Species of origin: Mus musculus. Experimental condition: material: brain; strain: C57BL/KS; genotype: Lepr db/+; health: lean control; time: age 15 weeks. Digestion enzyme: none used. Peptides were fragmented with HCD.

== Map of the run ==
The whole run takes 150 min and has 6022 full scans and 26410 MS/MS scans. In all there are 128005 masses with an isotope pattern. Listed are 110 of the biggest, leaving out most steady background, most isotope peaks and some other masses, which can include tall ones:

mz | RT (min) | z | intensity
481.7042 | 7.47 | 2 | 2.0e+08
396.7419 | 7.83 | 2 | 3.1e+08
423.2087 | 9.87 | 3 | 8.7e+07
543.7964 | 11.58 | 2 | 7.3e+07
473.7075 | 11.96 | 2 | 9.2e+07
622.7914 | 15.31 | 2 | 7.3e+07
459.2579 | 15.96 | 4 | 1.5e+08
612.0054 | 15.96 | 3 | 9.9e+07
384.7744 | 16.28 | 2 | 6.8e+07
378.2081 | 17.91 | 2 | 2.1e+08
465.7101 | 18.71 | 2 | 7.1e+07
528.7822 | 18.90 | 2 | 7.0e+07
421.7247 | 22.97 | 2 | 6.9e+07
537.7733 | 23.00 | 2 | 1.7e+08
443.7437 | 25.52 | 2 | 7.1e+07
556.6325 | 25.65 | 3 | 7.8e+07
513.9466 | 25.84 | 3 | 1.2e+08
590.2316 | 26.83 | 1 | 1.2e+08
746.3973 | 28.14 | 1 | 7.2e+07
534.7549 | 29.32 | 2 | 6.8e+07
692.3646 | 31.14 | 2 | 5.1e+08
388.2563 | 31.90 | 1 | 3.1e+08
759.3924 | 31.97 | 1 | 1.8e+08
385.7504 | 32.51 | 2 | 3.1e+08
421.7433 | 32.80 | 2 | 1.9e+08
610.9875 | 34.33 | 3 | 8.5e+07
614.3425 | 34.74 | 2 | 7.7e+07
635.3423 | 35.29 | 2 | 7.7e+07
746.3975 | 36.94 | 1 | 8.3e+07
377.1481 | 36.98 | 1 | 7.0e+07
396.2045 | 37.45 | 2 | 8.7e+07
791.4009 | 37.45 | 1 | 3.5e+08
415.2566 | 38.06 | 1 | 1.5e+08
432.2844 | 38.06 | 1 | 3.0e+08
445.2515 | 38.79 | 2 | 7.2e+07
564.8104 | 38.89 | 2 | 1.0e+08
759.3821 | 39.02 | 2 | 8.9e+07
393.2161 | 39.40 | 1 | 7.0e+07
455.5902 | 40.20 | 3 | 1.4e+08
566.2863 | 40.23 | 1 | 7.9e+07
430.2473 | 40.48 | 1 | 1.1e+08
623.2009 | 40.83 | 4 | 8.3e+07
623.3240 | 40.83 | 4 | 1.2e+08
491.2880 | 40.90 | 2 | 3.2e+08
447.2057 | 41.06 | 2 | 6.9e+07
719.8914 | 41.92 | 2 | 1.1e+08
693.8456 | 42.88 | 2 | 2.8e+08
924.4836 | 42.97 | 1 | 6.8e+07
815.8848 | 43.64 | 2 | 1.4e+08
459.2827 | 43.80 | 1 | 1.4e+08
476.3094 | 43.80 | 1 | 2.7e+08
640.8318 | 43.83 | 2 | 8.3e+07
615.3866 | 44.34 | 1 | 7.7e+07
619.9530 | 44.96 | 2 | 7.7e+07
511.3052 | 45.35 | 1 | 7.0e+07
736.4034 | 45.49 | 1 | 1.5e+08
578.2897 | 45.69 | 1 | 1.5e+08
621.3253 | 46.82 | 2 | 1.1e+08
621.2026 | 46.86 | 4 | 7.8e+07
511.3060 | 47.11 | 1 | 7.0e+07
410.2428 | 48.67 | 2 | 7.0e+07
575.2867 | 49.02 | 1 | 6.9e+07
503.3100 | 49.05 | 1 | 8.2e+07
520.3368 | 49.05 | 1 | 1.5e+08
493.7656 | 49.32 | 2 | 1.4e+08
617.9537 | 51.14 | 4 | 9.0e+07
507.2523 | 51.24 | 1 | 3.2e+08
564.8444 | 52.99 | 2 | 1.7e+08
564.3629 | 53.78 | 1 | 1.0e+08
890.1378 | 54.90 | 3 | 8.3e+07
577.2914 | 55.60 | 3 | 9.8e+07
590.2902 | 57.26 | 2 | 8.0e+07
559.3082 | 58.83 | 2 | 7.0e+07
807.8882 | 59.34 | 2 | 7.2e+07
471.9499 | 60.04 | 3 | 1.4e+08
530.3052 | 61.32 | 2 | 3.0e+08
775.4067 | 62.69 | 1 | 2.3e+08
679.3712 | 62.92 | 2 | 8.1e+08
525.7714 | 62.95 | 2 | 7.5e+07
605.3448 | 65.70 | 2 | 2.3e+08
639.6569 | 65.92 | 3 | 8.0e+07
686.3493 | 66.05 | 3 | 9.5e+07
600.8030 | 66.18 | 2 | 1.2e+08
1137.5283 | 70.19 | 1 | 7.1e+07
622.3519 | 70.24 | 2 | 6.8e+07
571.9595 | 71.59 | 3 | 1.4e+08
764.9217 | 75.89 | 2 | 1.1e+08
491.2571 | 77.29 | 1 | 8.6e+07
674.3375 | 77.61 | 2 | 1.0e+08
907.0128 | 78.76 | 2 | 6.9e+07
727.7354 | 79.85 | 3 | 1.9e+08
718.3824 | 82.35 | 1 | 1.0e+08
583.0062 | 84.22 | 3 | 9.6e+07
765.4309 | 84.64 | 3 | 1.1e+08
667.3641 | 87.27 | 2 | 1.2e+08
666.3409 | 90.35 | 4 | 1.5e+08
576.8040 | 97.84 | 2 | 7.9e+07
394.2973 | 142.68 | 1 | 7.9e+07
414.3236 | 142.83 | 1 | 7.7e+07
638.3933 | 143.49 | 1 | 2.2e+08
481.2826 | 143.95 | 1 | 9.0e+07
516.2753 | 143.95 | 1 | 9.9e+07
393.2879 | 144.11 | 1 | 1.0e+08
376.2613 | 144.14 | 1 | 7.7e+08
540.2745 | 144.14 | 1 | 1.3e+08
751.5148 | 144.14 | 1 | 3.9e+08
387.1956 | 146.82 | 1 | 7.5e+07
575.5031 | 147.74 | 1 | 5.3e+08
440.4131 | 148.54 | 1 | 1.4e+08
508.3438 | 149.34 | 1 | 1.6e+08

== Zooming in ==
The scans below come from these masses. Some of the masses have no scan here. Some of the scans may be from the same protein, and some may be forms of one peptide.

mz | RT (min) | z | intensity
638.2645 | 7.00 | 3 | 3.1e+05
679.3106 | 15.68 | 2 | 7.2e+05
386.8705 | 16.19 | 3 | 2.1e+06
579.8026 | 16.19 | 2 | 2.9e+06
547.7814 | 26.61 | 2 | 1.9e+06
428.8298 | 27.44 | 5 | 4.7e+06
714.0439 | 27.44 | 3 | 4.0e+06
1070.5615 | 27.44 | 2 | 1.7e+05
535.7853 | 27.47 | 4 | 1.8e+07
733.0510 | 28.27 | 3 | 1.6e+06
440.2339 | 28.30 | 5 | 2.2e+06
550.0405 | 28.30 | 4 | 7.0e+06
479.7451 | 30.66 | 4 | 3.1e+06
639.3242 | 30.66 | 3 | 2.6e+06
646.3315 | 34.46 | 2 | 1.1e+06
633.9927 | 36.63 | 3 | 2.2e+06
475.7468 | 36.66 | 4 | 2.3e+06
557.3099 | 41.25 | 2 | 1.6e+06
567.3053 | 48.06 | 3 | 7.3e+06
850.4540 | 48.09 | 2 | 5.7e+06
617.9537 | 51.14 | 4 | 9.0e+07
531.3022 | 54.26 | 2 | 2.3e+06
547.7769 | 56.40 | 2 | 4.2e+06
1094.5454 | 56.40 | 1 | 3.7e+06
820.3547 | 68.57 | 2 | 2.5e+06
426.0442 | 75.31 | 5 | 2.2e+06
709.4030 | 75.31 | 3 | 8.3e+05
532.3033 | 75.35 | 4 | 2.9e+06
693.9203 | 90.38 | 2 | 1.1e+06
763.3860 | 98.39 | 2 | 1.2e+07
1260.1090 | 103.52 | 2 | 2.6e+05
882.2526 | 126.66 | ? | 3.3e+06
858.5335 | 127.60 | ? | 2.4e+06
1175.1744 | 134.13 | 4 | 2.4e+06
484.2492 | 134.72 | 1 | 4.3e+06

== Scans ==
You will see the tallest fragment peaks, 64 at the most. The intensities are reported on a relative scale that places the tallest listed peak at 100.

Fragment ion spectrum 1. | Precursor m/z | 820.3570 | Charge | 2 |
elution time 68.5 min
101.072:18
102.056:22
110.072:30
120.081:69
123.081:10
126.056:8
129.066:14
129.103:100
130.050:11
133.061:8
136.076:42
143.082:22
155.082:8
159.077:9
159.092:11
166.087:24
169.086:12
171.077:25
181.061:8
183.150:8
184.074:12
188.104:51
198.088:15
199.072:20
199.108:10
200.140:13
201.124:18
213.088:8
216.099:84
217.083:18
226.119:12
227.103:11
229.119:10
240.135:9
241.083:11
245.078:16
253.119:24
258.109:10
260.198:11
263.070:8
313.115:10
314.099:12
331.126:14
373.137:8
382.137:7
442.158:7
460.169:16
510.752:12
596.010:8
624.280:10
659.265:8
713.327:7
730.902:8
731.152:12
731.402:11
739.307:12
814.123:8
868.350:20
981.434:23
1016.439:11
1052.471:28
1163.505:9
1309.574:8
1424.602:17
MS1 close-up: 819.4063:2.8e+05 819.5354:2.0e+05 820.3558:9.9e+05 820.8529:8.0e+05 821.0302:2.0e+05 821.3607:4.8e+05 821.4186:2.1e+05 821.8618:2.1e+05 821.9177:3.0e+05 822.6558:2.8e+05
Proposed sequence: NTDEQALEDHFSSF
Posterior probability: 99%
Protein: RNA-binding protein 3 (Rbm3, O89086)
Ion assignments: immonium Q = 101.07, immonium E = 102.06, immonium H = 110.07, immonium F = 120.08, y1 = 166.09, a2 = 188.10, b2-H2O = 198.09, b2-NH3 = 199.07, b2 = 216.10, int(TD) = 217.08, int(DE) = 245.08, y2 = 253.12, int(EQ) = 258.11, b3-H2O = 313.12, b3-NH3 = 314.10, b3 = 331.13, int(DEQ) = 373.14, int(EDH) = 382.14, b4-H2O = 442.16, b4 = 460.17, y5 = 624.28, b6 = 659.27, y6 = 739.31, y7 = 868.35, y8 = 981.43, y9 = 1052.47, y10-NH3 = 1163.51, y11 = 1309.57, y12 = 1424.60

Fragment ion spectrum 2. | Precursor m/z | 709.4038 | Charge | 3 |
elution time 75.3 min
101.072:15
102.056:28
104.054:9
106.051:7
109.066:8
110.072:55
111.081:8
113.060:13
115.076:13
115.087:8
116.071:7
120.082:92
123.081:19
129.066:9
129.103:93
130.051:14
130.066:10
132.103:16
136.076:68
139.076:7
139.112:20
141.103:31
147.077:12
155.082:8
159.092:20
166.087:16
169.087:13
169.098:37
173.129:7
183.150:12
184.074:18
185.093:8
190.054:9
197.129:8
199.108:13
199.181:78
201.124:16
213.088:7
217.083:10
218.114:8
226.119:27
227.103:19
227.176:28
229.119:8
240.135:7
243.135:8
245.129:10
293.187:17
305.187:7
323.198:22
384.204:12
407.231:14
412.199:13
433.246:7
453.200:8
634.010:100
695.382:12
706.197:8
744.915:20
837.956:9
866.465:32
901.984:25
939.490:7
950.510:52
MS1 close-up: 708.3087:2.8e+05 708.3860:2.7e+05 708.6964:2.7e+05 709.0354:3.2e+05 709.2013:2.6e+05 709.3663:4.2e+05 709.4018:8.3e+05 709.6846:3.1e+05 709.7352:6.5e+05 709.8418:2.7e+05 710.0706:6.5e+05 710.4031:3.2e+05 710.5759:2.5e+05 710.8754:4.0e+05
Proposed sequence: LLPAGWVLSHLESYKKRE
Posterior probability: 90%
Protein: Cytochrome c oxidase subunit 8A, mitochondrial (Cox8a, Q64445)
Ion assignments: immonium E = 102.06, immonium H = 110.07, y1-H2O = 130.05, immonium Y = 136.08, immonium W = 159.09, a2 = 199.18, int(PAG) = 226.12, b2 = 227.18, int(PAGW) = 412.20, y16^3 = 634.01, y11^2 = 695.38, y12^2 = 744.92, y13^2 = 837.96, y14^2 = 866.47, y15^2 = 901.98, y7 = 939.49, y16^2 = 950.51

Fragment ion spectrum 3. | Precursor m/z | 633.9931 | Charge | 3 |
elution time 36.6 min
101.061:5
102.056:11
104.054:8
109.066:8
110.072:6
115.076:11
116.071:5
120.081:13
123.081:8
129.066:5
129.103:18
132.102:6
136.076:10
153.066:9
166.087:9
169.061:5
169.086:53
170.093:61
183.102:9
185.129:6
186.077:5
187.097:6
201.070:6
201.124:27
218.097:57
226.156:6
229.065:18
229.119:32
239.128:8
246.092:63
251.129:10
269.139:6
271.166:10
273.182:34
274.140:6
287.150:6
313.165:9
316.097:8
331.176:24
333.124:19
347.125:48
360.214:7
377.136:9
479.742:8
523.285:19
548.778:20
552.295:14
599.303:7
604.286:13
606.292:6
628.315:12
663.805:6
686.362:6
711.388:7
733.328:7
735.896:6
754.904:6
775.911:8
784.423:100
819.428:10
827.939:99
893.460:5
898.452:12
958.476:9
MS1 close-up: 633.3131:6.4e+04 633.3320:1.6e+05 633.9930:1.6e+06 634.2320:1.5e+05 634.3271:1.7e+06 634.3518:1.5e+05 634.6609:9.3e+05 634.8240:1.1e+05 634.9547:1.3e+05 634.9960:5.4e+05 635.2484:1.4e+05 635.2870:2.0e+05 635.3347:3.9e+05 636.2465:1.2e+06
Proposed sequence: NMSPVGRVTPKEWRDQ
Posterior probability: 99%
Protein: Cytochrome c oxidase subunit 7B, mitochondrial (Cox7b, P56393)
Ion assignments: immonium E = 102.06, immonium M = 104.05, y1-H2O = 129.07, int(VT) = 201.12, a2 = 218.10, int(PK) = 226.16, b2-NH3 = 229.07, b2 = 246.09, b3-NH3 = 316.10, b3 = 333.12, y7^2 = 479.74, y13^3 = 523.29, y14^3 = 552.30, y4 = 604.29, prec-NH3^3 = 628.32, y11^2 = 686.36, y5 = 733.33, y12^2 = 735.90, y13-NH3^2 = 775.91, y13^2 = 784.42, y14-NH3^2 = 819.43, y14^2 = 827.94, y15^2 = 893.46, y7 = 958.48

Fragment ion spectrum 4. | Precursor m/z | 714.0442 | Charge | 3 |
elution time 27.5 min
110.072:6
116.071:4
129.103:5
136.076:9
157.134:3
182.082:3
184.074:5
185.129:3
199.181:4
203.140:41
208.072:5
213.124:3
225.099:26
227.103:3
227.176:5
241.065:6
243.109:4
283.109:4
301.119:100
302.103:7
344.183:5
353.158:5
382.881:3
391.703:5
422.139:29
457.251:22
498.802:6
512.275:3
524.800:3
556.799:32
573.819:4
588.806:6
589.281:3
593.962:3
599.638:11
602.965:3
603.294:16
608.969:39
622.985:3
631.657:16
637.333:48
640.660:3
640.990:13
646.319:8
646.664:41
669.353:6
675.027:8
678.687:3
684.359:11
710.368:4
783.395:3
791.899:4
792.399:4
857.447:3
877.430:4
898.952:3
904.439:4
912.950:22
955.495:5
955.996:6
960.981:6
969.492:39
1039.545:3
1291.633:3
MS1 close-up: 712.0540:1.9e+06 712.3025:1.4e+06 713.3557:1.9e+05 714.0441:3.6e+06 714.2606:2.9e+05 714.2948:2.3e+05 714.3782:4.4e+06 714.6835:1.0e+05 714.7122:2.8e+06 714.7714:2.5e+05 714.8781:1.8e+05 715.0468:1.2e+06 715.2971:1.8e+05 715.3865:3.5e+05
Proposed sequence: SHQKRAPSFHDKYGNAILA
Posterior probability: 99%
Protein: Cytochrome c oxidase subunit 7B, mitochondrial (Cox7b, P56393)
Ion assignments: immonium H = 110.07, immonium Y = 136.08, y2-H2O = 185.13, y2 = 203.14, b2 = 225.10, int(GNA) = 243.11, b3 = 353.16, b10^2 = 588.81, b11^2 = 646.32, b12^2 = 710.37, b13^2 = 791.90, b13^2 13C = 792.40, b15^2 = 877.43, b16-NH3^2 = 904.44, b16^2 = 912.95, b17-NH3^2 = 960.98, b17^2 = 969.49, b9 = 1039.55, b11 = 1291.63

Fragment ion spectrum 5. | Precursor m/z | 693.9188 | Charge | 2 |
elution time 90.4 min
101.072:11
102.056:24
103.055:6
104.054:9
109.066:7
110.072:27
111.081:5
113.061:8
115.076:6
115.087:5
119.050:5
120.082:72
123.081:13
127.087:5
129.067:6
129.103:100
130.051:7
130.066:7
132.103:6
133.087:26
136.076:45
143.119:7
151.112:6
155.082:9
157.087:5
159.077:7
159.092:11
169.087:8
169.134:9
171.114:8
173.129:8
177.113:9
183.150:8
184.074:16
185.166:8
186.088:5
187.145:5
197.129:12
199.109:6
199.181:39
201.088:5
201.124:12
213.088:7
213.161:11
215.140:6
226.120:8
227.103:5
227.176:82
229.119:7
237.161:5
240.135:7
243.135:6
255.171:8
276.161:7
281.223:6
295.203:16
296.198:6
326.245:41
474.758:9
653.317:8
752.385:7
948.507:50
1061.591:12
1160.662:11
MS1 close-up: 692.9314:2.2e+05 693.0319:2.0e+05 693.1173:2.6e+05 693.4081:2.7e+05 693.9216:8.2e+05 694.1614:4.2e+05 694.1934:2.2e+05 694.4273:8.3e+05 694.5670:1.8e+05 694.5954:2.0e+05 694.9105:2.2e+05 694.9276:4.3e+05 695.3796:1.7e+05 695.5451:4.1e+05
Proposed sequence: ILVLPVVFETEK
Posterior probability: 90%
Protein: Mitochondrial import receptor subunit TOM22 homolog (Tomm22, Q9CPQ3)
Ion assignments: immonium E = 102.06, immonium F = 120.08, y1-H2O = 129.10, a2 = 199.18, b2 = 227.18, int(PVV) = 296.20, b3 = 326.25, y8^2 = 474.76, y5 = 653.32, y6 = 752.39, y8 = 948.51, y9 = 1061.59, y10 = 1160.66

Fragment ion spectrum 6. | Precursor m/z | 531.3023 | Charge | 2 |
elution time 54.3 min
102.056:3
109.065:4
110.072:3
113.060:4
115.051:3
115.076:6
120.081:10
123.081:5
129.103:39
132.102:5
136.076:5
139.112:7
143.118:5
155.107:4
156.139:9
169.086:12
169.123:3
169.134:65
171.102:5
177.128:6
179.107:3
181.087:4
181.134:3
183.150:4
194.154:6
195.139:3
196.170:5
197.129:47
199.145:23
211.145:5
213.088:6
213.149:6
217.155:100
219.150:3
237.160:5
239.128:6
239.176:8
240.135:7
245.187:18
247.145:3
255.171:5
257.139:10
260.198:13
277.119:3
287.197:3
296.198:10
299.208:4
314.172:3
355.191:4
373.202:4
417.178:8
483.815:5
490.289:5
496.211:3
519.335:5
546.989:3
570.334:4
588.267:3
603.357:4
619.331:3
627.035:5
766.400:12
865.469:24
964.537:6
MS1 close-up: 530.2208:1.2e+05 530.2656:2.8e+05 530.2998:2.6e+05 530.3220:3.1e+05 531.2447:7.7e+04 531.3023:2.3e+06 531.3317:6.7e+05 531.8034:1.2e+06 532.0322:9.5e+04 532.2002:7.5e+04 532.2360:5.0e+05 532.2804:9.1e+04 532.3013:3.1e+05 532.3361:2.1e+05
Proposed sequence: PVVFETEKL
Posterior probability: 99%
Protein: Mitochondrial import receptor subunit TOM22 homolog (Tomm22, Q9CPQ3)
Ion assignments: immonium E = 102.06, immonium F = 120.08, y1 = 132.10, a2 = 169.13, b2 = 197.13, y2 = 260.20, b3 = 296.20, y4 = 490.29, y5 = 619.33, y6 = 766.40, y7 = 865.47, y8 = 964.54

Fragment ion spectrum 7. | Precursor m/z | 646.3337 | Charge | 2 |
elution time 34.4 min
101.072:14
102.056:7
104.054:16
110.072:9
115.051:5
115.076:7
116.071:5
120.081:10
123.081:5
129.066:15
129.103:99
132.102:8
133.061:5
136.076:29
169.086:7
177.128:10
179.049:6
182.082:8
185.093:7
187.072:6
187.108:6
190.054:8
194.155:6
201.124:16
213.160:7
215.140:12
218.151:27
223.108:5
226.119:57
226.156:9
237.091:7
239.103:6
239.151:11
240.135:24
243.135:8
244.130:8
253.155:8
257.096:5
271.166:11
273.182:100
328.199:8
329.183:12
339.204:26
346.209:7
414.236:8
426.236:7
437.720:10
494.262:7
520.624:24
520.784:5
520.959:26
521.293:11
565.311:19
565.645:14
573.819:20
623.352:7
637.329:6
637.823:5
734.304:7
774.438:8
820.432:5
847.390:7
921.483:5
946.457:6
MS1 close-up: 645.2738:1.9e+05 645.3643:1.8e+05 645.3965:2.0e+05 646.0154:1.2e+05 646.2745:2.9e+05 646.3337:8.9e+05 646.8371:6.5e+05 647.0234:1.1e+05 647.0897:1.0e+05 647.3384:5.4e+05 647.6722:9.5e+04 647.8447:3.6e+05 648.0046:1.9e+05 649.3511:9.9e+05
Proposed sequence: (+42.01)-TMDKSELVQKA
Posterior probability: 99%
Protein: 14-3-3 protein beta/alpha (Ywhab, Q9CQV8)
Ion assignments: immonium Q = 101.07, immonium E = 102.06, immonium M = 104.05, a1 = 116.07, y2-NH3 = 201.12, y2 = 218.15, b2-H2O = 257.10, y3-H2O = 328.20, y3-NH3 = 329.18, y3 = 346.21, prec-H2O^2 = 637.33, prec-NH3^2 = 637.82, b6 = 734.30, y7 = 774.44, b7 = 847.39, b8 = 946.46

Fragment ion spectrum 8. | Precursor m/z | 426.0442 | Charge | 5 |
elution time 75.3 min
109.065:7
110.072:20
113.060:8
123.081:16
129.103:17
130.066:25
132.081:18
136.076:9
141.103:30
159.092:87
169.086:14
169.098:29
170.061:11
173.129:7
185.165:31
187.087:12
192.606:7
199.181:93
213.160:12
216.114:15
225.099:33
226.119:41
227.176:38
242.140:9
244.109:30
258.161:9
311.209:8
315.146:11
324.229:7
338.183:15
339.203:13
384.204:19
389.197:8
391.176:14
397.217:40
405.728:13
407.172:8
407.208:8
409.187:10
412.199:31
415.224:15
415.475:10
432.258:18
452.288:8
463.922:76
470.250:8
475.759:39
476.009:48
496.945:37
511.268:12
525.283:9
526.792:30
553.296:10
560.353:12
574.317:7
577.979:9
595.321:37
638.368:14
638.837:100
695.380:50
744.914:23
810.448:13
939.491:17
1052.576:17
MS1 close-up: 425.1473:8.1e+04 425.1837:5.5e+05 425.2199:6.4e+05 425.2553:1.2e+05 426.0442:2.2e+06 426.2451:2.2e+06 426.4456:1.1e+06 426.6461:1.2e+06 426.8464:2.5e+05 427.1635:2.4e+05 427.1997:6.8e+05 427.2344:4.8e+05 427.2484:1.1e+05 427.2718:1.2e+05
Same neutral mass as scan 2, at another charge and at about the same time. Shared peaks include scan 2's b2, y7, y11^2 and y12^2.
Proposed sequence: LLPAGWVLSHLESYKKRE
Posterior probability: 99%
Protein: Cytochrome c oxidase subunit 8A, mitochondrial (Cox8a, Q64445)
Ion assignments: immonium H = 110.07, immonium Y = 136.08, int(PA-CO) = 141.10, immonium W = 159.09, int(PA) = 169.10, int(VL-CO) = 185.17, a2 = 199.18, int(VL) = 213.16, int(GW-CO) = 216.11, int(SH) = 225.10, int(PAG) = 226.12, b2 = 227.18, int(GW) = 244.11, int(AGW) = 315.15, b3 = 324.23, int(LSH) = 338.18, int(LPAG) = 339.20, y9^3 = 397.22, y6^2 = 405.73, int(PAGW) = 412.20, y3 = 432.26, b5 = 452.29, y11^3 = 463.92, y7^2 = 470.25, y12^3 = 496.95, int(PAGWV) = 511.27, y8^2 = 526.79, y4 = 560.35, y14^3 = 577.98, y9^2 = 595.32, b6 = 638.37, y10^2 = 638.84, y11^2 = 695.38, y12^2 = 744.91, y6 = 810.45, y7 = 939.49, y8 = 1052.58

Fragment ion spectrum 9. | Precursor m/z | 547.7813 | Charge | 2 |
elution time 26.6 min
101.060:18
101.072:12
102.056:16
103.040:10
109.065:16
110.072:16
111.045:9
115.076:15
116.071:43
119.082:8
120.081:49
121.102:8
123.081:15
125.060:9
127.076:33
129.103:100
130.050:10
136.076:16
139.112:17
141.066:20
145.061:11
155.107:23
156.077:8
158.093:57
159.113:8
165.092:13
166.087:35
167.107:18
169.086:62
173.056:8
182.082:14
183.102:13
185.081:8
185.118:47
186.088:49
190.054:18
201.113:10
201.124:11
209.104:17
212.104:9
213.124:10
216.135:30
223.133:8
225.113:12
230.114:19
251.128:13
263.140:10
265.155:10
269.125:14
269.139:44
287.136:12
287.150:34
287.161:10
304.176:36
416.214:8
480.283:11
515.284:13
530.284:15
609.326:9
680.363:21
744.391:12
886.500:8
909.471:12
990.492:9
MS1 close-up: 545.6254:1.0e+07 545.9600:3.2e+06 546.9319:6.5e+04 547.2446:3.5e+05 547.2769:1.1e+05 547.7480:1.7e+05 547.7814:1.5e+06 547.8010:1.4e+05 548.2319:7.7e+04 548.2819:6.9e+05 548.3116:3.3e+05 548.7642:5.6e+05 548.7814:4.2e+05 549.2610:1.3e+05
Proposed sequence: NATQAESKVF
Posterior probability: 99%
Protein: 14-3-3 protein beta/alpha (Ywhab, Q9CQV8)
Ion assignments: immonium Q = 101.07, immonium E = 102.06, immonium F = 120.08, a2 = 158.09, y1 = 166.09, b2 = 186.09, y2 = 265.16, b3-H2O = 269.13, b3 = 287.14, int(AESK) = 416.21, y4 = 480.28, y5 = 609.33, y6 = 680.36, y8 = 909.47

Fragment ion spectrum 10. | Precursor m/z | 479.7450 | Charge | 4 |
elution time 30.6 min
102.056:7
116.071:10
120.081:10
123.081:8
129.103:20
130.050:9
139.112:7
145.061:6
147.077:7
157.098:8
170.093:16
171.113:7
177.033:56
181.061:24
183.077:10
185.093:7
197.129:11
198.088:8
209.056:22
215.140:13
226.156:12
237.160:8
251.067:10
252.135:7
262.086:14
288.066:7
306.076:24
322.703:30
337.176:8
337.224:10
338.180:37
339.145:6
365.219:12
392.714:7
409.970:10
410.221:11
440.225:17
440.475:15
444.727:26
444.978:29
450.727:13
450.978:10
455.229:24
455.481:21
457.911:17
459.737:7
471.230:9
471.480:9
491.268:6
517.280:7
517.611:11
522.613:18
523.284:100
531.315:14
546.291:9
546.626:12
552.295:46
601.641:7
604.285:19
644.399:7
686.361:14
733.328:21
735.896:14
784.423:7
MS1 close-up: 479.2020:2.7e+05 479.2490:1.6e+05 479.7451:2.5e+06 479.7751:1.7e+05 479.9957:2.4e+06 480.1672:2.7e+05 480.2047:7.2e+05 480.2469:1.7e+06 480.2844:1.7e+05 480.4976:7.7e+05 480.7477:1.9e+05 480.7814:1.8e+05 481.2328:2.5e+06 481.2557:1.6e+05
Compared with scan 3, the neutral mass is about 15.99 Da heavier. The peaks in common include that scan's y4, y5, y11^2, y12^2, y13^2 and y13^3. Moved by the same mass: scan 3's b2 to 262.09.
Proposed sequence: NM(+15.99)SPVGRVTPKEWRDQ
Posterior probability: 99%
Protein: Cytochrome c oxidase subunit 7B, mitochondrial (Cox7b, P56393)
Ion assignments: immonium E = 102.06, y1-NH3 = 130.05, y1 = 147.08, b2-CH4SO = 198.09, b2 = 262.09, y13^4 = 392.71, y11^3 = 457.91, b9-NH3^2 = 471.23, y13^3 = 523.28, y4 = 604.29, y11^2 = 686.36, y5 = 733.33, y12^2 = 735.90, y13^2 = 784.42

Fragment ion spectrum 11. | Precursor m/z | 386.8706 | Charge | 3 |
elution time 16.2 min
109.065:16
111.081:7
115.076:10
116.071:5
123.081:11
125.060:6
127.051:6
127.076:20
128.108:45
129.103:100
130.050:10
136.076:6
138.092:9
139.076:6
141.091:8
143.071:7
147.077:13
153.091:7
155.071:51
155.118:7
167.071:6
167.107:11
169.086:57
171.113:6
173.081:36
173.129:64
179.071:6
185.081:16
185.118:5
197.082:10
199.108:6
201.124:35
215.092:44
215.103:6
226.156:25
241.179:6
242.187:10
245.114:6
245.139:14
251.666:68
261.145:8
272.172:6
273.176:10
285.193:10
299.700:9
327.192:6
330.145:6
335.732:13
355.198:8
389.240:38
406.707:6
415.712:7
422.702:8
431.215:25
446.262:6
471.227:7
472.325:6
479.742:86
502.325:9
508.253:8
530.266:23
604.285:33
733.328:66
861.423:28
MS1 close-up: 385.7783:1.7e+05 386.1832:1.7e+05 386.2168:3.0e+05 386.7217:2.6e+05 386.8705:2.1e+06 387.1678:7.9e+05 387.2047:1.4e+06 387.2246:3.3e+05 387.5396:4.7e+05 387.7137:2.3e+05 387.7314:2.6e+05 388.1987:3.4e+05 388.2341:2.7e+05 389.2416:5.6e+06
Against scan 3, the neutral mass is about 741.37 Da lighter. The peaks in common include that scan's y4, y5 and y7^2.
Proposed sequence: VTPKEWRDQ
Posterior probability: 99%
Protein: Cytochrome c oxidase subunit 7B, mitochondrial (Cox7b, P56393)
Ion assignments: y1-NH3 = 130.05, y1 = 147.08, a2 = 173.13, b2 = 201.12, int(PKE) = 355.20, y6-NH3^2 = 422.70, y6^2 = 431.22, y7-NH3^2 = 471.23, y7^2 = 479.74, y8^2 = 530.27, y4 = 604.29, y5 = 733.33, y6 = 861.42

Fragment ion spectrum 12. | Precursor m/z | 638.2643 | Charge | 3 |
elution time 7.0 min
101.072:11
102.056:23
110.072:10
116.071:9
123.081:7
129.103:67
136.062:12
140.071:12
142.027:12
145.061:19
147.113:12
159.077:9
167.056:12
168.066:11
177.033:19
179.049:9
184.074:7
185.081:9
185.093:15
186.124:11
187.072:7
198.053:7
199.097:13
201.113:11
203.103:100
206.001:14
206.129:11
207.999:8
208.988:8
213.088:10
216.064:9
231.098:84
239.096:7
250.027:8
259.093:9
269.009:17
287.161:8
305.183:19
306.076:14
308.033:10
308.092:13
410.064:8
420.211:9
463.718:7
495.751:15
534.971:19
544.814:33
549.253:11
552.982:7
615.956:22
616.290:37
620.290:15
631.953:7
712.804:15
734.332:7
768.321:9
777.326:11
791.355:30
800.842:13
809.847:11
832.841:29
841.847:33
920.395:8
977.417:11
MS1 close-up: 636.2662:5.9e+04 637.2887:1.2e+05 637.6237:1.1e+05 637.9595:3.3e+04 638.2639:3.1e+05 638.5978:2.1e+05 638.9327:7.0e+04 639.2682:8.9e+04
Proposed sequence: TEEEGKM(+15.99)DGEGNAEDGTK
Posterior probability: 99%
Protein: Sodium channel regulatory subunit beta-2 (Scn2b, Q56A07)
Ion assignments: immonium E = 102.06, y2-NH3^2 = 116.07, y1-H2O = 129.10, y1 = 147.11, int(GT) = 159.08, int(GK) = 186.12, int(EG) = 187.07, a2 = 203.10, b2-H2O = 213.09, b2 = 231.10, int(EE) = 259.09, y3 = 305.18, y4 = 420.21, y5 = 549.25, y6 = 620.29, y14^2 = 712.80, y7 = 734.33, y15-H2O^2 = 768.32, y15^2 = 777.33, y8 = 791.36, y16-CH4SO^2 = 809.85, y16-H2O^2 = 832.84, y16^2 = 841.85, y9 = 920.40, y10 = 977.42

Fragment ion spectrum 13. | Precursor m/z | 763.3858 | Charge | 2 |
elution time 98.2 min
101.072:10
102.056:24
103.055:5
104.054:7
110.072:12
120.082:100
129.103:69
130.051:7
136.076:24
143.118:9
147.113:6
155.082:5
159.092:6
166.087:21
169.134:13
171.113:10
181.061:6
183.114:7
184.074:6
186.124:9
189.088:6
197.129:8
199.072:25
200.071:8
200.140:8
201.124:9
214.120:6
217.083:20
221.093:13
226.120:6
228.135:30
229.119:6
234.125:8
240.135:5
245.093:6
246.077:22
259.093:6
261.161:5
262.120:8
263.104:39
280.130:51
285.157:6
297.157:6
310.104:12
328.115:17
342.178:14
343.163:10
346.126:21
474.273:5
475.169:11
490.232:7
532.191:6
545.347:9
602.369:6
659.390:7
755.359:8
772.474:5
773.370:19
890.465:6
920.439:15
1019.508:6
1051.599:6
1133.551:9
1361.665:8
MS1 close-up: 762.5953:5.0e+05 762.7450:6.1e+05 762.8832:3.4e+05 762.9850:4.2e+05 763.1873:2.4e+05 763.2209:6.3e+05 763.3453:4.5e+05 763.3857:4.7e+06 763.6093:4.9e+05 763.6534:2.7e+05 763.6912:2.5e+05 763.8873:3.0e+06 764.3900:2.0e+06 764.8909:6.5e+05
Proposed sequence: (+42.01)-SSEEGKLFVGGLNF
Posterior probability: 99%
Protein: RNA-binding protein 3 (Rbm3, O89086)
Ion assignments: a1 = 102.06, immonium F = 120.08, b1 = 130.05, int(GL-CO) = 143.12, y1 = 166.09, int(GL) = 171.11, int(GK) = 186.12, a2 = 189.09, b2-H2O = 199.07, int(LN-CO) = 200.14, int(VGG) = 214.12, b2 = 217.08, int(LN) = 228.14, int(EE) = 259.09, int(LF) = 261.16, y2-H2O = 262.12, y2-NH3 = 263.10, y2 = 280.13, int(GLN) = 285.16, b3-H2O = 328.12, int(GGLN) = 342.18, b3 = 346.13, b4 = 475.17, y5-NH3 = 490.23, b5 = 532.19, b7-H2O = 755.36, b7 = 773.37, b8 = 920.44, b9 = 1019.51, y10 = 1051.60, b11 = 1133.55

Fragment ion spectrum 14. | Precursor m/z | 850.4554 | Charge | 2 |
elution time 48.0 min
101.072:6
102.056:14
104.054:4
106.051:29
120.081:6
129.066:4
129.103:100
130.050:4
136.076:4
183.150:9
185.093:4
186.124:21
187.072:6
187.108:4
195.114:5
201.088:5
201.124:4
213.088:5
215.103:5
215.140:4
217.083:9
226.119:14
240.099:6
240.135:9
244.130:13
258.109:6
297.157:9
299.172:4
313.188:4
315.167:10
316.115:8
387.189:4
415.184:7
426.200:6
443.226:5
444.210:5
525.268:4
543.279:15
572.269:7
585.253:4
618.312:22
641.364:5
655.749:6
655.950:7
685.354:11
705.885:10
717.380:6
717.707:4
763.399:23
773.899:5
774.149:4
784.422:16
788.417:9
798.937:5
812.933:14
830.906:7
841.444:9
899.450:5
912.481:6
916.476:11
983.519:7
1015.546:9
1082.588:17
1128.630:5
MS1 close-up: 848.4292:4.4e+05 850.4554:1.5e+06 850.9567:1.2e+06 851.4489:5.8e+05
Proposed sequence: GKEQELVQAVKAEDVG
Posterior probability: 99%
Protein: Caskin-1 (Caskin1, Q6P9K8)
Ion assignments: immonium Q = 101.07, immonium E = 102.06, b2 = 186.12, b3-H2O = 297.16, int(VQA) = 299.17, b3 = 315.17, int(AED) = 316.12, int(AEDV) = 415.18, b4-NH3 = 426.20, b4 = 443.23, int(KAED) = 444.21, b5 = 572.27, y6 = 618.31, b12^2 = 641.36, b6 = 685.35, b13^2 = 705.89, y7 = 717.38, b14^2 = 763.40, b7 = 784.42, y8 = 788.42, b15^2 = 812.93, prec-H2O^2 = 841.44, y9-NH3 = 899.45, b8 = 912.48, y9 = 916.48, b9 = 983.52, y10 = 1015.55, b10 = 1082.59, y11 = 1128.63

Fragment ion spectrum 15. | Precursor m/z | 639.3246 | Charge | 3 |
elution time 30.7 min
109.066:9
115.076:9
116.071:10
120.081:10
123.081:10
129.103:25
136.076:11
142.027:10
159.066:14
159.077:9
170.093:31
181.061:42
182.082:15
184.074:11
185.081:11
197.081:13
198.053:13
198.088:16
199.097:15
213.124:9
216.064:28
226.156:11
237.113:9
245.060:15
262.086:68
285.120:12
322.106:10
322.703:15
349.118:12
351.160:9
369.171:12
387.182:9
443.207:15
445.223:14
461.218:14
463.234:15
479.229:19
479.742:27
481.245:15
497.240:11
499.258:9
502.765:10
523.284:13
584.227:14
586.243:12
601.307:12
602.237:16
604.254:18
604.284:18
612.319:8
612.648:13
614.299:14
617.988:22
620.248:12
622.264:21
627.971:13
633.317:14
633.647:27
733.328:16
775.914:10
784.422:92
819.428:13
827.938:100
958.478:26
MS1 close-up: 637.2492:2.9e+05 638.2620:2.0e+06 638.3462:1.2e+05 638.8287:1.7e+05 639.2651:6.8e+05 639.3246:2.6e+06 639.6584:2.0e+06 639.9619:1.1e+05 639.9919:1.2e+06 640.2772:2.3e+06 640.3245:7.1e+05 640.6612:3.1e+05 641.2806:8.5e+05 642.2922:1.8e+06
The same neutral mass as scan 10, at another charge and at about the same time. Recurring here: that scan's b2, y4, y5, y13^2 and y13^3.
Proposed sequence: NM(+15.99)SPVGRVTPKEWRDQ
Posterior probability: 90%
Protein: Cytochrome c oxidase subunit 7B, mitochondrial (Cox7b, P56393)
Ion assignments: b2-CH4SO = 198.09, b2-NH3 = 245.06, b2 = 262.09, b3-CH4SO = 285.12, b3 = 349.12, b9^2 = 479.74, b5-CH4SO = 481.25, y13^3 = 523.28, y15^3 = 601.31, y4 = 604.28, prec-CH4SO^3 = 617.99, prec-H2O^3 = 633.32, prec-NH3^3 = 633.65, y5 = 733.33, y13-NH3^2 = 775.91, y13^2 = 784.42, b9 = 958.48

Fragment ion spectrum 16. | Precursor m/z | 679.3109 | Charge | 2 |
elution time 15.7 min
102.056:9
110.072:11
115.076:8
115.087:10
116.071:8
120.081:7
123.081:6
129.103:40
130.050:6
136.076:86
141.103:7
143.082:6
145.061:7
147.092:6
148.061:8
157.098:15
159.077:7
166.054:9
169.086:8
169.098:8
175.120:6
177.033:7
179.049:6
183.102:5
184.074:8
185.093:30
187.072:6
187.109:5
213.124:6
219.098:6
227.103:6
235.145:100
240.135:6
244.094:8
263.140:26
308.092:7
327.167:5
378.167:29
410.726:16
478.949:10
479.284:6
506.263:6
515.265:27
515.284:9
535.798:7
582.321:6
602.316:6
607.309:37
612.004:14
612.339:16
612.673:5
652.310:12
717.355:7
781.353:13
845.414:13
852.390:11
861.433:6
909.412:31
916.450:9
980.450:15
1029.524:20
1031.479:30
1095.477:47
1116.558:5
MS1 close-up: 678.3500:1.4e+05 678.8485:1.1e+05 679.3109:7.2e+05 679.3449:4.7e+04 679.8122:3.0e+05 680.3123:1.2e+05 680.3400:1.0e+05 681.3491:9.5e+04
Proposed sequence: YVDAGAETM(+15.99)TQR
Posterior probability: 99%
Protein: Adenylate kinase isoenzyme 1 (Ak1, Q9R0Y5)
Ion assignments: immonium E = 102.06, immonium Y = 136.08, int(DA-CO) = 159.08, y1 = 175.12, int(DA) = 187.07, a2 = 235.15, int(DAG) = 244.09, b2 = 263.14, b3 = 378.17, y5 = 652.31, y6-CH4SO = 717.36, y6 = 781.35, y8-CH4SO = 845.41, y7 = 852.39, y8 = 909.41, y9-CH4SO = 916.45, y9 = 980.45, y10-CH4SO = 1031.48, y10 = 1095.48

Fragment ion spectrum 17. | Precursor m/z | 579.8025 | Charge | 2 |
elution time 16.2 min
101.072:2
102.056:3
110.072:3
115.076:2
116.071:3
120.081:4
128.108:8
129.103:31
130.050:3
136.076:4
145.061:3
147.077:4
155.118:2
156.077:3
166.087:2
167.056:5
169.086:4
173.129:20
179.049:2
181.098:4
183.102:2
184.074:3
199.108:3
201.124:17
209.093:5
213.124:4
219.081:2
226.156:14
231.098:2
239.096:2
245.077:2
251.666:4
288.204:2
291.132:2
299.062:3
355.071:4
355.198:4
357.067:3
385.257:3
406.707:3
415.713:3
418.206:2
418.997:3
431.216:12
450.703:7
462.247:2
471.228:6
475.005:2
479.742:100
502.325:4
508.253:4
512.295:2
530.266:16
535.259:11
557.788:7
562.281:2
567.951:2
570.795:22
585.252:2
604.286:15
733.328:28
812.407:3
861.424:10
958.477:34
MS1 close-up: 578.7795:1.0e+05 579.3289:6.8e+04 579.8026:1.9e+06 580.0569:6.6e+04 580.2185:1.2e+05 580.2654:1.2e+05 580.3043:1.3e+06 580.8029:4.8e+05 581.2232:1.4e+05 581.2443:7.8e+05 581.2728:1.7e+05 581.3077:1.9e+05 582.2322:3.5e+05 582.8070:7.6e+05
The same neutral mass as scan 11, at another charge and at about the same time. The peaks in common include scan 11's b2, y1, y4, y5, y6, y6^2, y7^2 and y8^2.
Proposed sequence: VTPKEWRDQ
Posterior probability: 99%
Protein: Cytochrome c oxidase subunit 7B, mitochondrial (Cox7b, P56393)
Ion assignments: immonium Q = 101.07, immonium E = 102.06, y1-NH3 = 130.05, y1 = 147.08, a2 = 173.13, int(TP-H2O) = 181.10, int(TP) = 199.11, b2 = 201.12, int(PK) = 226.16, y2-NH3 = 245.08, int(PKE) = 355.20, y3 = 418.21, y6^2 = 431.22, y7-NH3^2 = 471.23, y7^2 = 479.74, y8^2 = 530.27, prec-H2O^2 = 570.80, y4 = 604.29, y5 = 733.33, int(PKEWRD) = 812.41, y6 = 861.42, y7 = 958.48

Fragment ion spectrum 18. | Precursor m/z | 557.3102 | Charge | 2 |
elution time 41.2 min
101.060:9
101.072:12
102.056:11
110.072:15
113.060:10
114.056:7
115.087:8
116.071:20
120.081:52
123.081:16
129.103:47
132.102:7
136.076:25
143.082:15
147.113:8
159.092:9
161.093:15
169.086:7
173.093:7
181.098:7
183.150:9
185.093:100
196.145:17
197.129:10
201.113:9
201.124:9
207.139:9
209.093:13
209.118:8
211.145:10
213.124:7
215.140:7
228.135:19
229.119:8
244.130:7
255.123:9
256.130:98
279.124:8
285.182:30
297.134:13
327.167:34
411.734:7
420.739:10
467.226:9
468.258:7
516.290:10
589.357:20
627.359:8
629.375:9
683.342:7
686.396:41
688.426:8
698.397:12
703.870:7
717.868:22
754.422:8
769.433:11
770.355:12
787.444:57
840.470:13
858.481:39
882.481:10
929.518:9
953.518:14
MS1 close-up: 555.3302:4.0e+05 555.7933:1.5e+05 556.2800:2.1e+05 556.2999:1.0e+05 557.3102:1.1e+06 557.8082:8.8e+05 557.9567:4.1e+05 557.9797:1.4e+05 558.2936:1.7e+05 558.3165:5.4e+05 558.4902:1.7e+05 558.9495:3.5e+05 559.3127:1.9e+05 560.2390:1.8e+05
Proposed sequence: (+42.01)-AAAATGLRQAAA
Posterior probability: 99%
Protein: NADH dehydrogenase [ubiquinone] 1 alpha subcomplex subunit 6 (Ndufa6, Q9CQZ5)
Ion assignments: immonium Q = 101.07, b1 = 114.06, y2-H2O = 143.08, y2 = 161.09, int(AT) = 173.09, b2 = 185.09, a3 = 228.14, int(AAT) = 244.13, b3 = 256.13, b4 = 327.17, y9-H2O^2 = 420.74, b6-H2O = 467.23, b10-H2O^2 = 468.26, y5 = 516.29, y6 = 629.38, y7 = 686.40, b8 = 754.42, y8-H2O = 769.43, y8 = 787.44, y9-H2O = 840.47, y9 = 858.48, b9 = 882.48, y10 = 929.52, b10 = 953.52

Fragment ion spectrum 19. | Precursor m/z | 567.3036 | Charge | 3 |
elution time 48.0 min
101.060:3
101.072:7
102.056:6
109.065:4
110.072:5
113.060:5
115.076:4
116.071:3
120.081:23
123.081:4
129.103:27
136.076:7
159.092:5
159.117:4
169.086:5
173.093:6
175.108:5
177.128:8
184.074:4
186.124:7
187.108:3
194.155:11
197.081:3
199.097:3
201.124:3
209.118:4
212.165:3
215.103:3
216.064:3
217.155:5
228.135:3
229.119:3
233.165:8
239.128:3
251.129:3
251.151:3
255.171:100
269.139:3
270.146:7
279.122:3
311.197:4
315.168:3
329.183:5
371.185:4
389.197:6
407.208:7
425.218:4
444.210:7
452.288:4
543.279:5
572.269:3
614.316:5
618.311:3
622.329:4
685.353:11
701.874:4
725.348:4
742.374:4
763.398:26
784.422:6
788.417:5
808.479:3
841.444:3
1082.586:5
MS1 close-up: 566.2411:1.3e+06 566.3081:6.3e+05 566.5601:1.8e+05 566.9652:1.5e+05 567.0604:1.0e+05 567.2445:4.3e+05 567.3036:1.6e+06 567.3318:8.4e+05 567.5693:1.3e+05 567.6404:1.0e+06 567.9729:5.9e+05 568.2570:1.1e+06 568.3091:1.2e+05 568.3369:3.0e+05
Same neutral mass as scan 14, at another charge and at about the same time. The peaks in common include that scan's b3, b5, b6, b7, b10, b14^2, y6 and y8.
Proposed sequence: GKEQELVQAVKAEDVG
Posterior probability: 99%
Protein: Caskin-1 (Caskin1, Q6P9K8)
Ion assignments: immonium Q = 101.07, immonium E = 102.06, y2 = 175.11, b2 = 186.12, b3 = 315.17, b4-H2O = 425.22, b5 = 572.27, y6 = 618.31, b6 = 685.35, b14^2 = 763.40, b7 = 784.42, y8 = 788.42, b10 = 1082.59

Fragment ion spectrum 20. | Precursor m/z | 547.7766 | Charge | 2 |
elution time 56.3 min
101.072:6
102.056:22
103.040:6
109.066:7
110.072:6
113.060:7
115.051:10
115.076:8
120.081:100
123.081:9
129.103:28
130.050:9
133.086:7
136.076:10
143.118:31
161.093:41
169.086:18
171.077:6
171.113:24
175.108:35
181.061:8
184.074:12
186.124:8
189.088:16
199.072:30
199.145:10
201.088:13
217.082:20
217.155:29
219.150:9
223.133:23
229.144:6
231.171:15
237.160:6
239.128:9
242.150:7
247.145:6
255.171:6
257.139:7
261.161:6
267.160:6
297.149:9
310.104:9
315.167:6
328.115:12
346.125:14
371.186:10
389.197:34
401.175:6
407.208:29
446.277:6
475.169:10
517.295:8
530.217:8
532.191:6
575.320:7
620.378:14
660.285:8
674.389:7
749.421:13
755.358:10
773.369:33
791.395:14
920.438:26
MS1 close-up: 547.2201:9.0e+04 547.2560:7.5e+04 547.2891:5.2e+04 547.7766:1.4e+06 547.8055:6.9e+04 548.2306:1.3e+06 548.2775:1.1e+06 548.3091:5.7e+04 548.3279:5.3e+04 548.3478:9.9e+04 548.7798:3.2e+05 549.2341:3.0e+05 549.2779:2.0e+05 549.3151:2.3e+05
Relative to scan 13, this peptide measures about 431.22 Da lighter. Recurring here: that scan's b1, b2, b3, b4, b5, b7 and b8. Shifted by that mass: scan 13's y10 to 620.38 (y6 here).
Proposed sequence: (+42.01)-SSEEGKLFVG
Posterior probability: 99%
Protein: RNA-binding protein 3 (Rbm3, O89086)
Ion assignments: a1 = 102.06, immonium F = 120.08, b1 = 130.05, y2 = 175.11, int(GK) = 186.12, a2 = 189.09, b2-H2O = 199.07, b2 = 217.08, int(FV-CO) = 219.15, int(FV) = 247.15, int(LF) = 261.16, int(EGK) = 315.17, b3-H2O = 328.12, b3 = 346.13, int(GKLF) = 446.28, b4 = 475.17, b5 = 532.19, y6 = 620.38, b6 = 660.29, y7 = 749.42, b7-H2O = 755.36, b7 = 773.37, b8 = 920.44

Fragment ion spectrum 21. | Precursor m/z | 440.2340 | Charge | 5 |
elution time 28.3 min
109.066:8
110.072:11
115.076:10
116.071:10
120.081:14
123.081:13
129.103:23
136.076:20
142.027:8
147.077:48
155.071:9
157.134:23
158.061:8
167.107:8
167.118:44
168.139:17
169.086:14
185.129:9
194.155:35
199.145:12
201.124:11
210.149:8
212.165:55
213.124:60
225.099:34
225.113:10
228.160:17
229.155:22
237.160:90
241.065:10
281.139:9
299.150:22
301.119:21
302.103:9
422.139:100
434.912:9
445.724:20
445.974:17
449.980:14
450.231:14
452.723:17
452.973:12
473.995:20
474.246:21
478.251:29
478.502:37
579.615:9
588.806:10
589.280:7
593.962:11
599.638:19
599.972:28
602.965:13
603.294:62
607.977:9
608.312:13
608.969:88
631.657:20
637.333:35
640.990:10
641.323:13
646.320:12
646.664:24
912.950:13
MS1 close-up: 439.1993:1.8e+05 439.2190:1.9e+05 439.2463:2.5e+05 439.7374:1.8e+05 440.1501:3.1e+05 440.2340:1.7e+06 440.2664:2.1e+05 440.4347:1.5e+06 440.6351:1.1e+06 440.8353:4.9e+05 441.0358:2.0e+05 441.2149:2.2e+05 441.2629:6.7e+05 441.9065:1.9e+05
Relative to scan 4, the neutral mass is about 57.02 Da heavier. The peaks in common include scan 4's b2, b10^2, b11^2 and b16^2.
Proposed sequence: SHQKRAPSFHDKYGNAILAG
Posterior probability: 90%
Protein: Cytochrome c oxidase subunit 7B, mitochondrial (Cox7b, P56393)
Ion assignments: immonium H = 110.07, immonium F = 120.08, immonium Y = 136.08, y2 = 147.08, b5^3 = 213.12, b2 = 225.10, b10^2 = 588.81, b16^3 = 608.97, b11^2 = 646.32, b17^3 = 646.66, b16^2 = 912.95

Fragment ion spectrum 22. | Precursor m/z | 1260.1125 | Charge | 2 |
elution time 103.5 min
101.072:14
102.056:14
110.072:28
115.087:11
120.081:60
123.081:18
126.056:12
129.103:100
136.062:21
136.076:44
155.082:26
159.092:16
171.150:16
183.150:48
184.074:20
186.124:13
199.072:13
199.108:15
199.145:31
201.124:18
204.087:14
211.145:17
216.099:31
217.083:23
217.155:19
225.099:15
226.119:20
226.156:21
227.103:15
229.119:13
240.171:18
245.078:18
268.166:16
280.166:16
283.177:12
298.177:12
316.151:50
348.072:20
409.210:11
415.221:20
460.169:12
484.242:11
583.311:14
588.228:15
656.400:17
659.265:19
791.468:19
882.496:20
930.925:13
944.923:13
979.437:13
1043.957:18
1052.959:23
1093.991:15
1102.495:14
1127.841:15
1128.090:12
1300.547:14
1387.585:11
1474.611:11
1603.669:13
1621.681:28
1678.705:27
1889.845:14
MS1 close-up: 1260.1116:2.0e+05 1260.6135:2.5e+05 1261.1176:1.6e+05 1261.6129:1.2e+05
Compared with scan 1, the neutral mass is about 879.51 Da heavier. The peaks in common include that scan's b2, b4 and b6.
Proposed sequence: NTDEQALEDHFSSFGPISEVVVV
Posterior probability: 99%
Protein: RNA-binding protein 3 (Rbm3, O89086)
Ion assignments: immonium Q = 101.07, immonium E = 102.06, immonium H = 110.07, immonium F = 120.08, b2-NH3 = 199.07, y2-H2O = 199.15, b2 = 216.10, y2 = 217.16, int(GPI) = 268.17, int(PIS-H2O) = 280.17, int(PIS) = 298.18, int(SEV) = 316.15, int(SEVV) = 415.22, b4 = 460.17, b5 = 588.23, b6 = 659.27, b17^2 = 944.92, b18-H2O^2 = 979.44, b19-H2O^2 = 1043.96, b19^2 = 1052.96, b20-NH3^2 = 1093.99, b20^2 = 1102.50, b11 = 1300.55, b12 = 1387.59, b13 = 1474.61, b14-H2O = 1603.67, b14 = 1621.68, b15 = 1678.71

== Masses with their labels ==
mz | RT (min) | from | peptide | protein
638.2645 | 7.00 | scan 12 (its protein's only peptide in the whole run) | TEEEGKM(+15.99)DGEGNAEDGTK | Scn2b (rests on one peptide)
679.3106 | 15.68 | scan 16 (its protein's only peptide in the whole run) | YVDAGAETM(+15.99)TQR | Ak1 (rests on one peptide)
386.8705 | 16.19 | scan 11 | VTPKEWRDQ | Cox7b
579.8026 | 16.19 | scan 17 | VTPKEWRDQ | Cox7b
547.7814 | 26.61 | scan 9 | NATQAESKVF | Ywhab
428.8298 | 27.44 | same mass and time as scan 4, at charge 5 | SHQKRAPSFHDKYGNAILA | Cox7b
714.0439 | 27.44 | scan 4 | SHQKRAPSFHDKYGNAILA | Cox7b
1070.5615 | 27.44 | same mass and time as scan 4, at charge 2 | SHQKRAPSFHDKYGNAILA | Cox7b
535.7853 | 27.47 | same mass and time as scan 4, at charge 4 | SHQKRAPSFHDKYGNAILA | Cox7b
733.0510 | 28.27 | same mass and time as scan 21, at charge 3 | SHQKRAPSFHDKYGNAILAG | Cox7b
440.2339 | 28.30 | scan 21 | SHQKRAPSFHDKYGNAILAG | Cox7b
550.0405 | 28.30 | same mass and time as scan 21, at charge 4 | SHQKRAPSFHDKYGNAILAG | Cox7b
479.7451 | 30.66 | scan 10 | NM(+15.99)SPVGRVTPKEWRDQ | Cox7b
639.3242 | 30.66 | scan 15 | NM(+15.99)SPVGRVTPKEWRDQ | Cox7b
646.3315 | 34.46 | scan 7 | (+42.01)-TMDKSELVQKA | Ywhab
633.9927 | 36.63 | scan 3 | NMSPVGRVTPKEWRDQ | Cox7b
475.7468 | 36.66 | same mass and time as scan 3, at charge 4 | NMSPVGRVTPKEWRDQ | Cox7b
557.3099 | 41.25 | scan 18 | (+42.01)-AAAATGLRQAAA | Ndufa6
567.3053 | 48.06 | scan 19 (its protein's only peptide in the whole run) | GKEQELVQAVKAEDVG | Caskin1 (rests on one peptide)
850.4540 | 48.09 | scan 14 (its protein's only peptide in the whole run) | GKEQELVQAVKAEDVG | Caskin1 (rests on one peptide)
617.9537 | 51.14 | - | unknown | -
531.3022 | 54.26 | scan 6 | PVVFETEKL | Tomm22
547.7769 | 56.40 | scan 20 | (+42.01)-SSEEGKLFVG | Rbm3
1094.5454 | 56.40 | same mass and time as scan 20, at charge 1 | (+42.01)-SSEEGKLFVG | Rbm3
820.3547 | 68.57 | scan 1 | NTDEQALEDHFSSF | Rbm3
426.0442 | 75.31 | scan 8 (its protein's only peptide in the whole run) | LLPAGWVLSHLESYKKRE | Cox8a (rests on one peptide)
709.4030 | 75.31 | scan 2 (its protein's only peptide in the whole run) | LLPAGWVLSHLESYKKRE | Cox8a (rests on one peptide)
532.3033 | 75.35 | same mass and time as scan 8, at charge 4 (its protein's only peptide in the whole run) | LLPAGWVLSHLESYKKRE | Cox8a (rests on one peptide)
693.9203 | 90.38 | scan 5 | ILVLPVVFETEK | Tomm22
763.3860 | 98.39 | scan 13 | (+42.01)-SSEEGKLFVGGLNF | Rbm3
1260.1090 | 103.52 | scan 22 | NTDEQALEDHFSSFGPISEVVVV | Rbm3
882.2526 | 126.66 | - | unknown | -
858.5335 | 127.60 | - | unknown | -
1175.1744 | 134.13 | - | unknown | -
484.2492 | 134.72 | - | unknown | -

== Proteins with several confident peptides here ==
- Scans 1, 13, 20 and 22: 4 peptides of RNA-binding protein 3 (Rbm3, O89086). These scans cover residues 2-38 of its 153 residues.
- Scans 3, 4, 10, 11, 15, 17 and 21: 4 peptides of Cytochrome c oxidase subunit 7B, mitochondrial (Cox7b, P56393). These scans cover residues 25-44 and 65-80 of its 80 residues.
- Scans 5 and 6: 2 peptides of Mitochondrial import receptor subunit TOM22 homolog (Tomm22, Q9CPQ3). These scans cover residues 94-106 of its 142 residues.
- Scans 7 and 9: 2 peptides of 14-3-3 protein beta/alpha (Ywhab, Q9CQV8). These scans cover residues 2-12 and 110-119 of its 246 residues.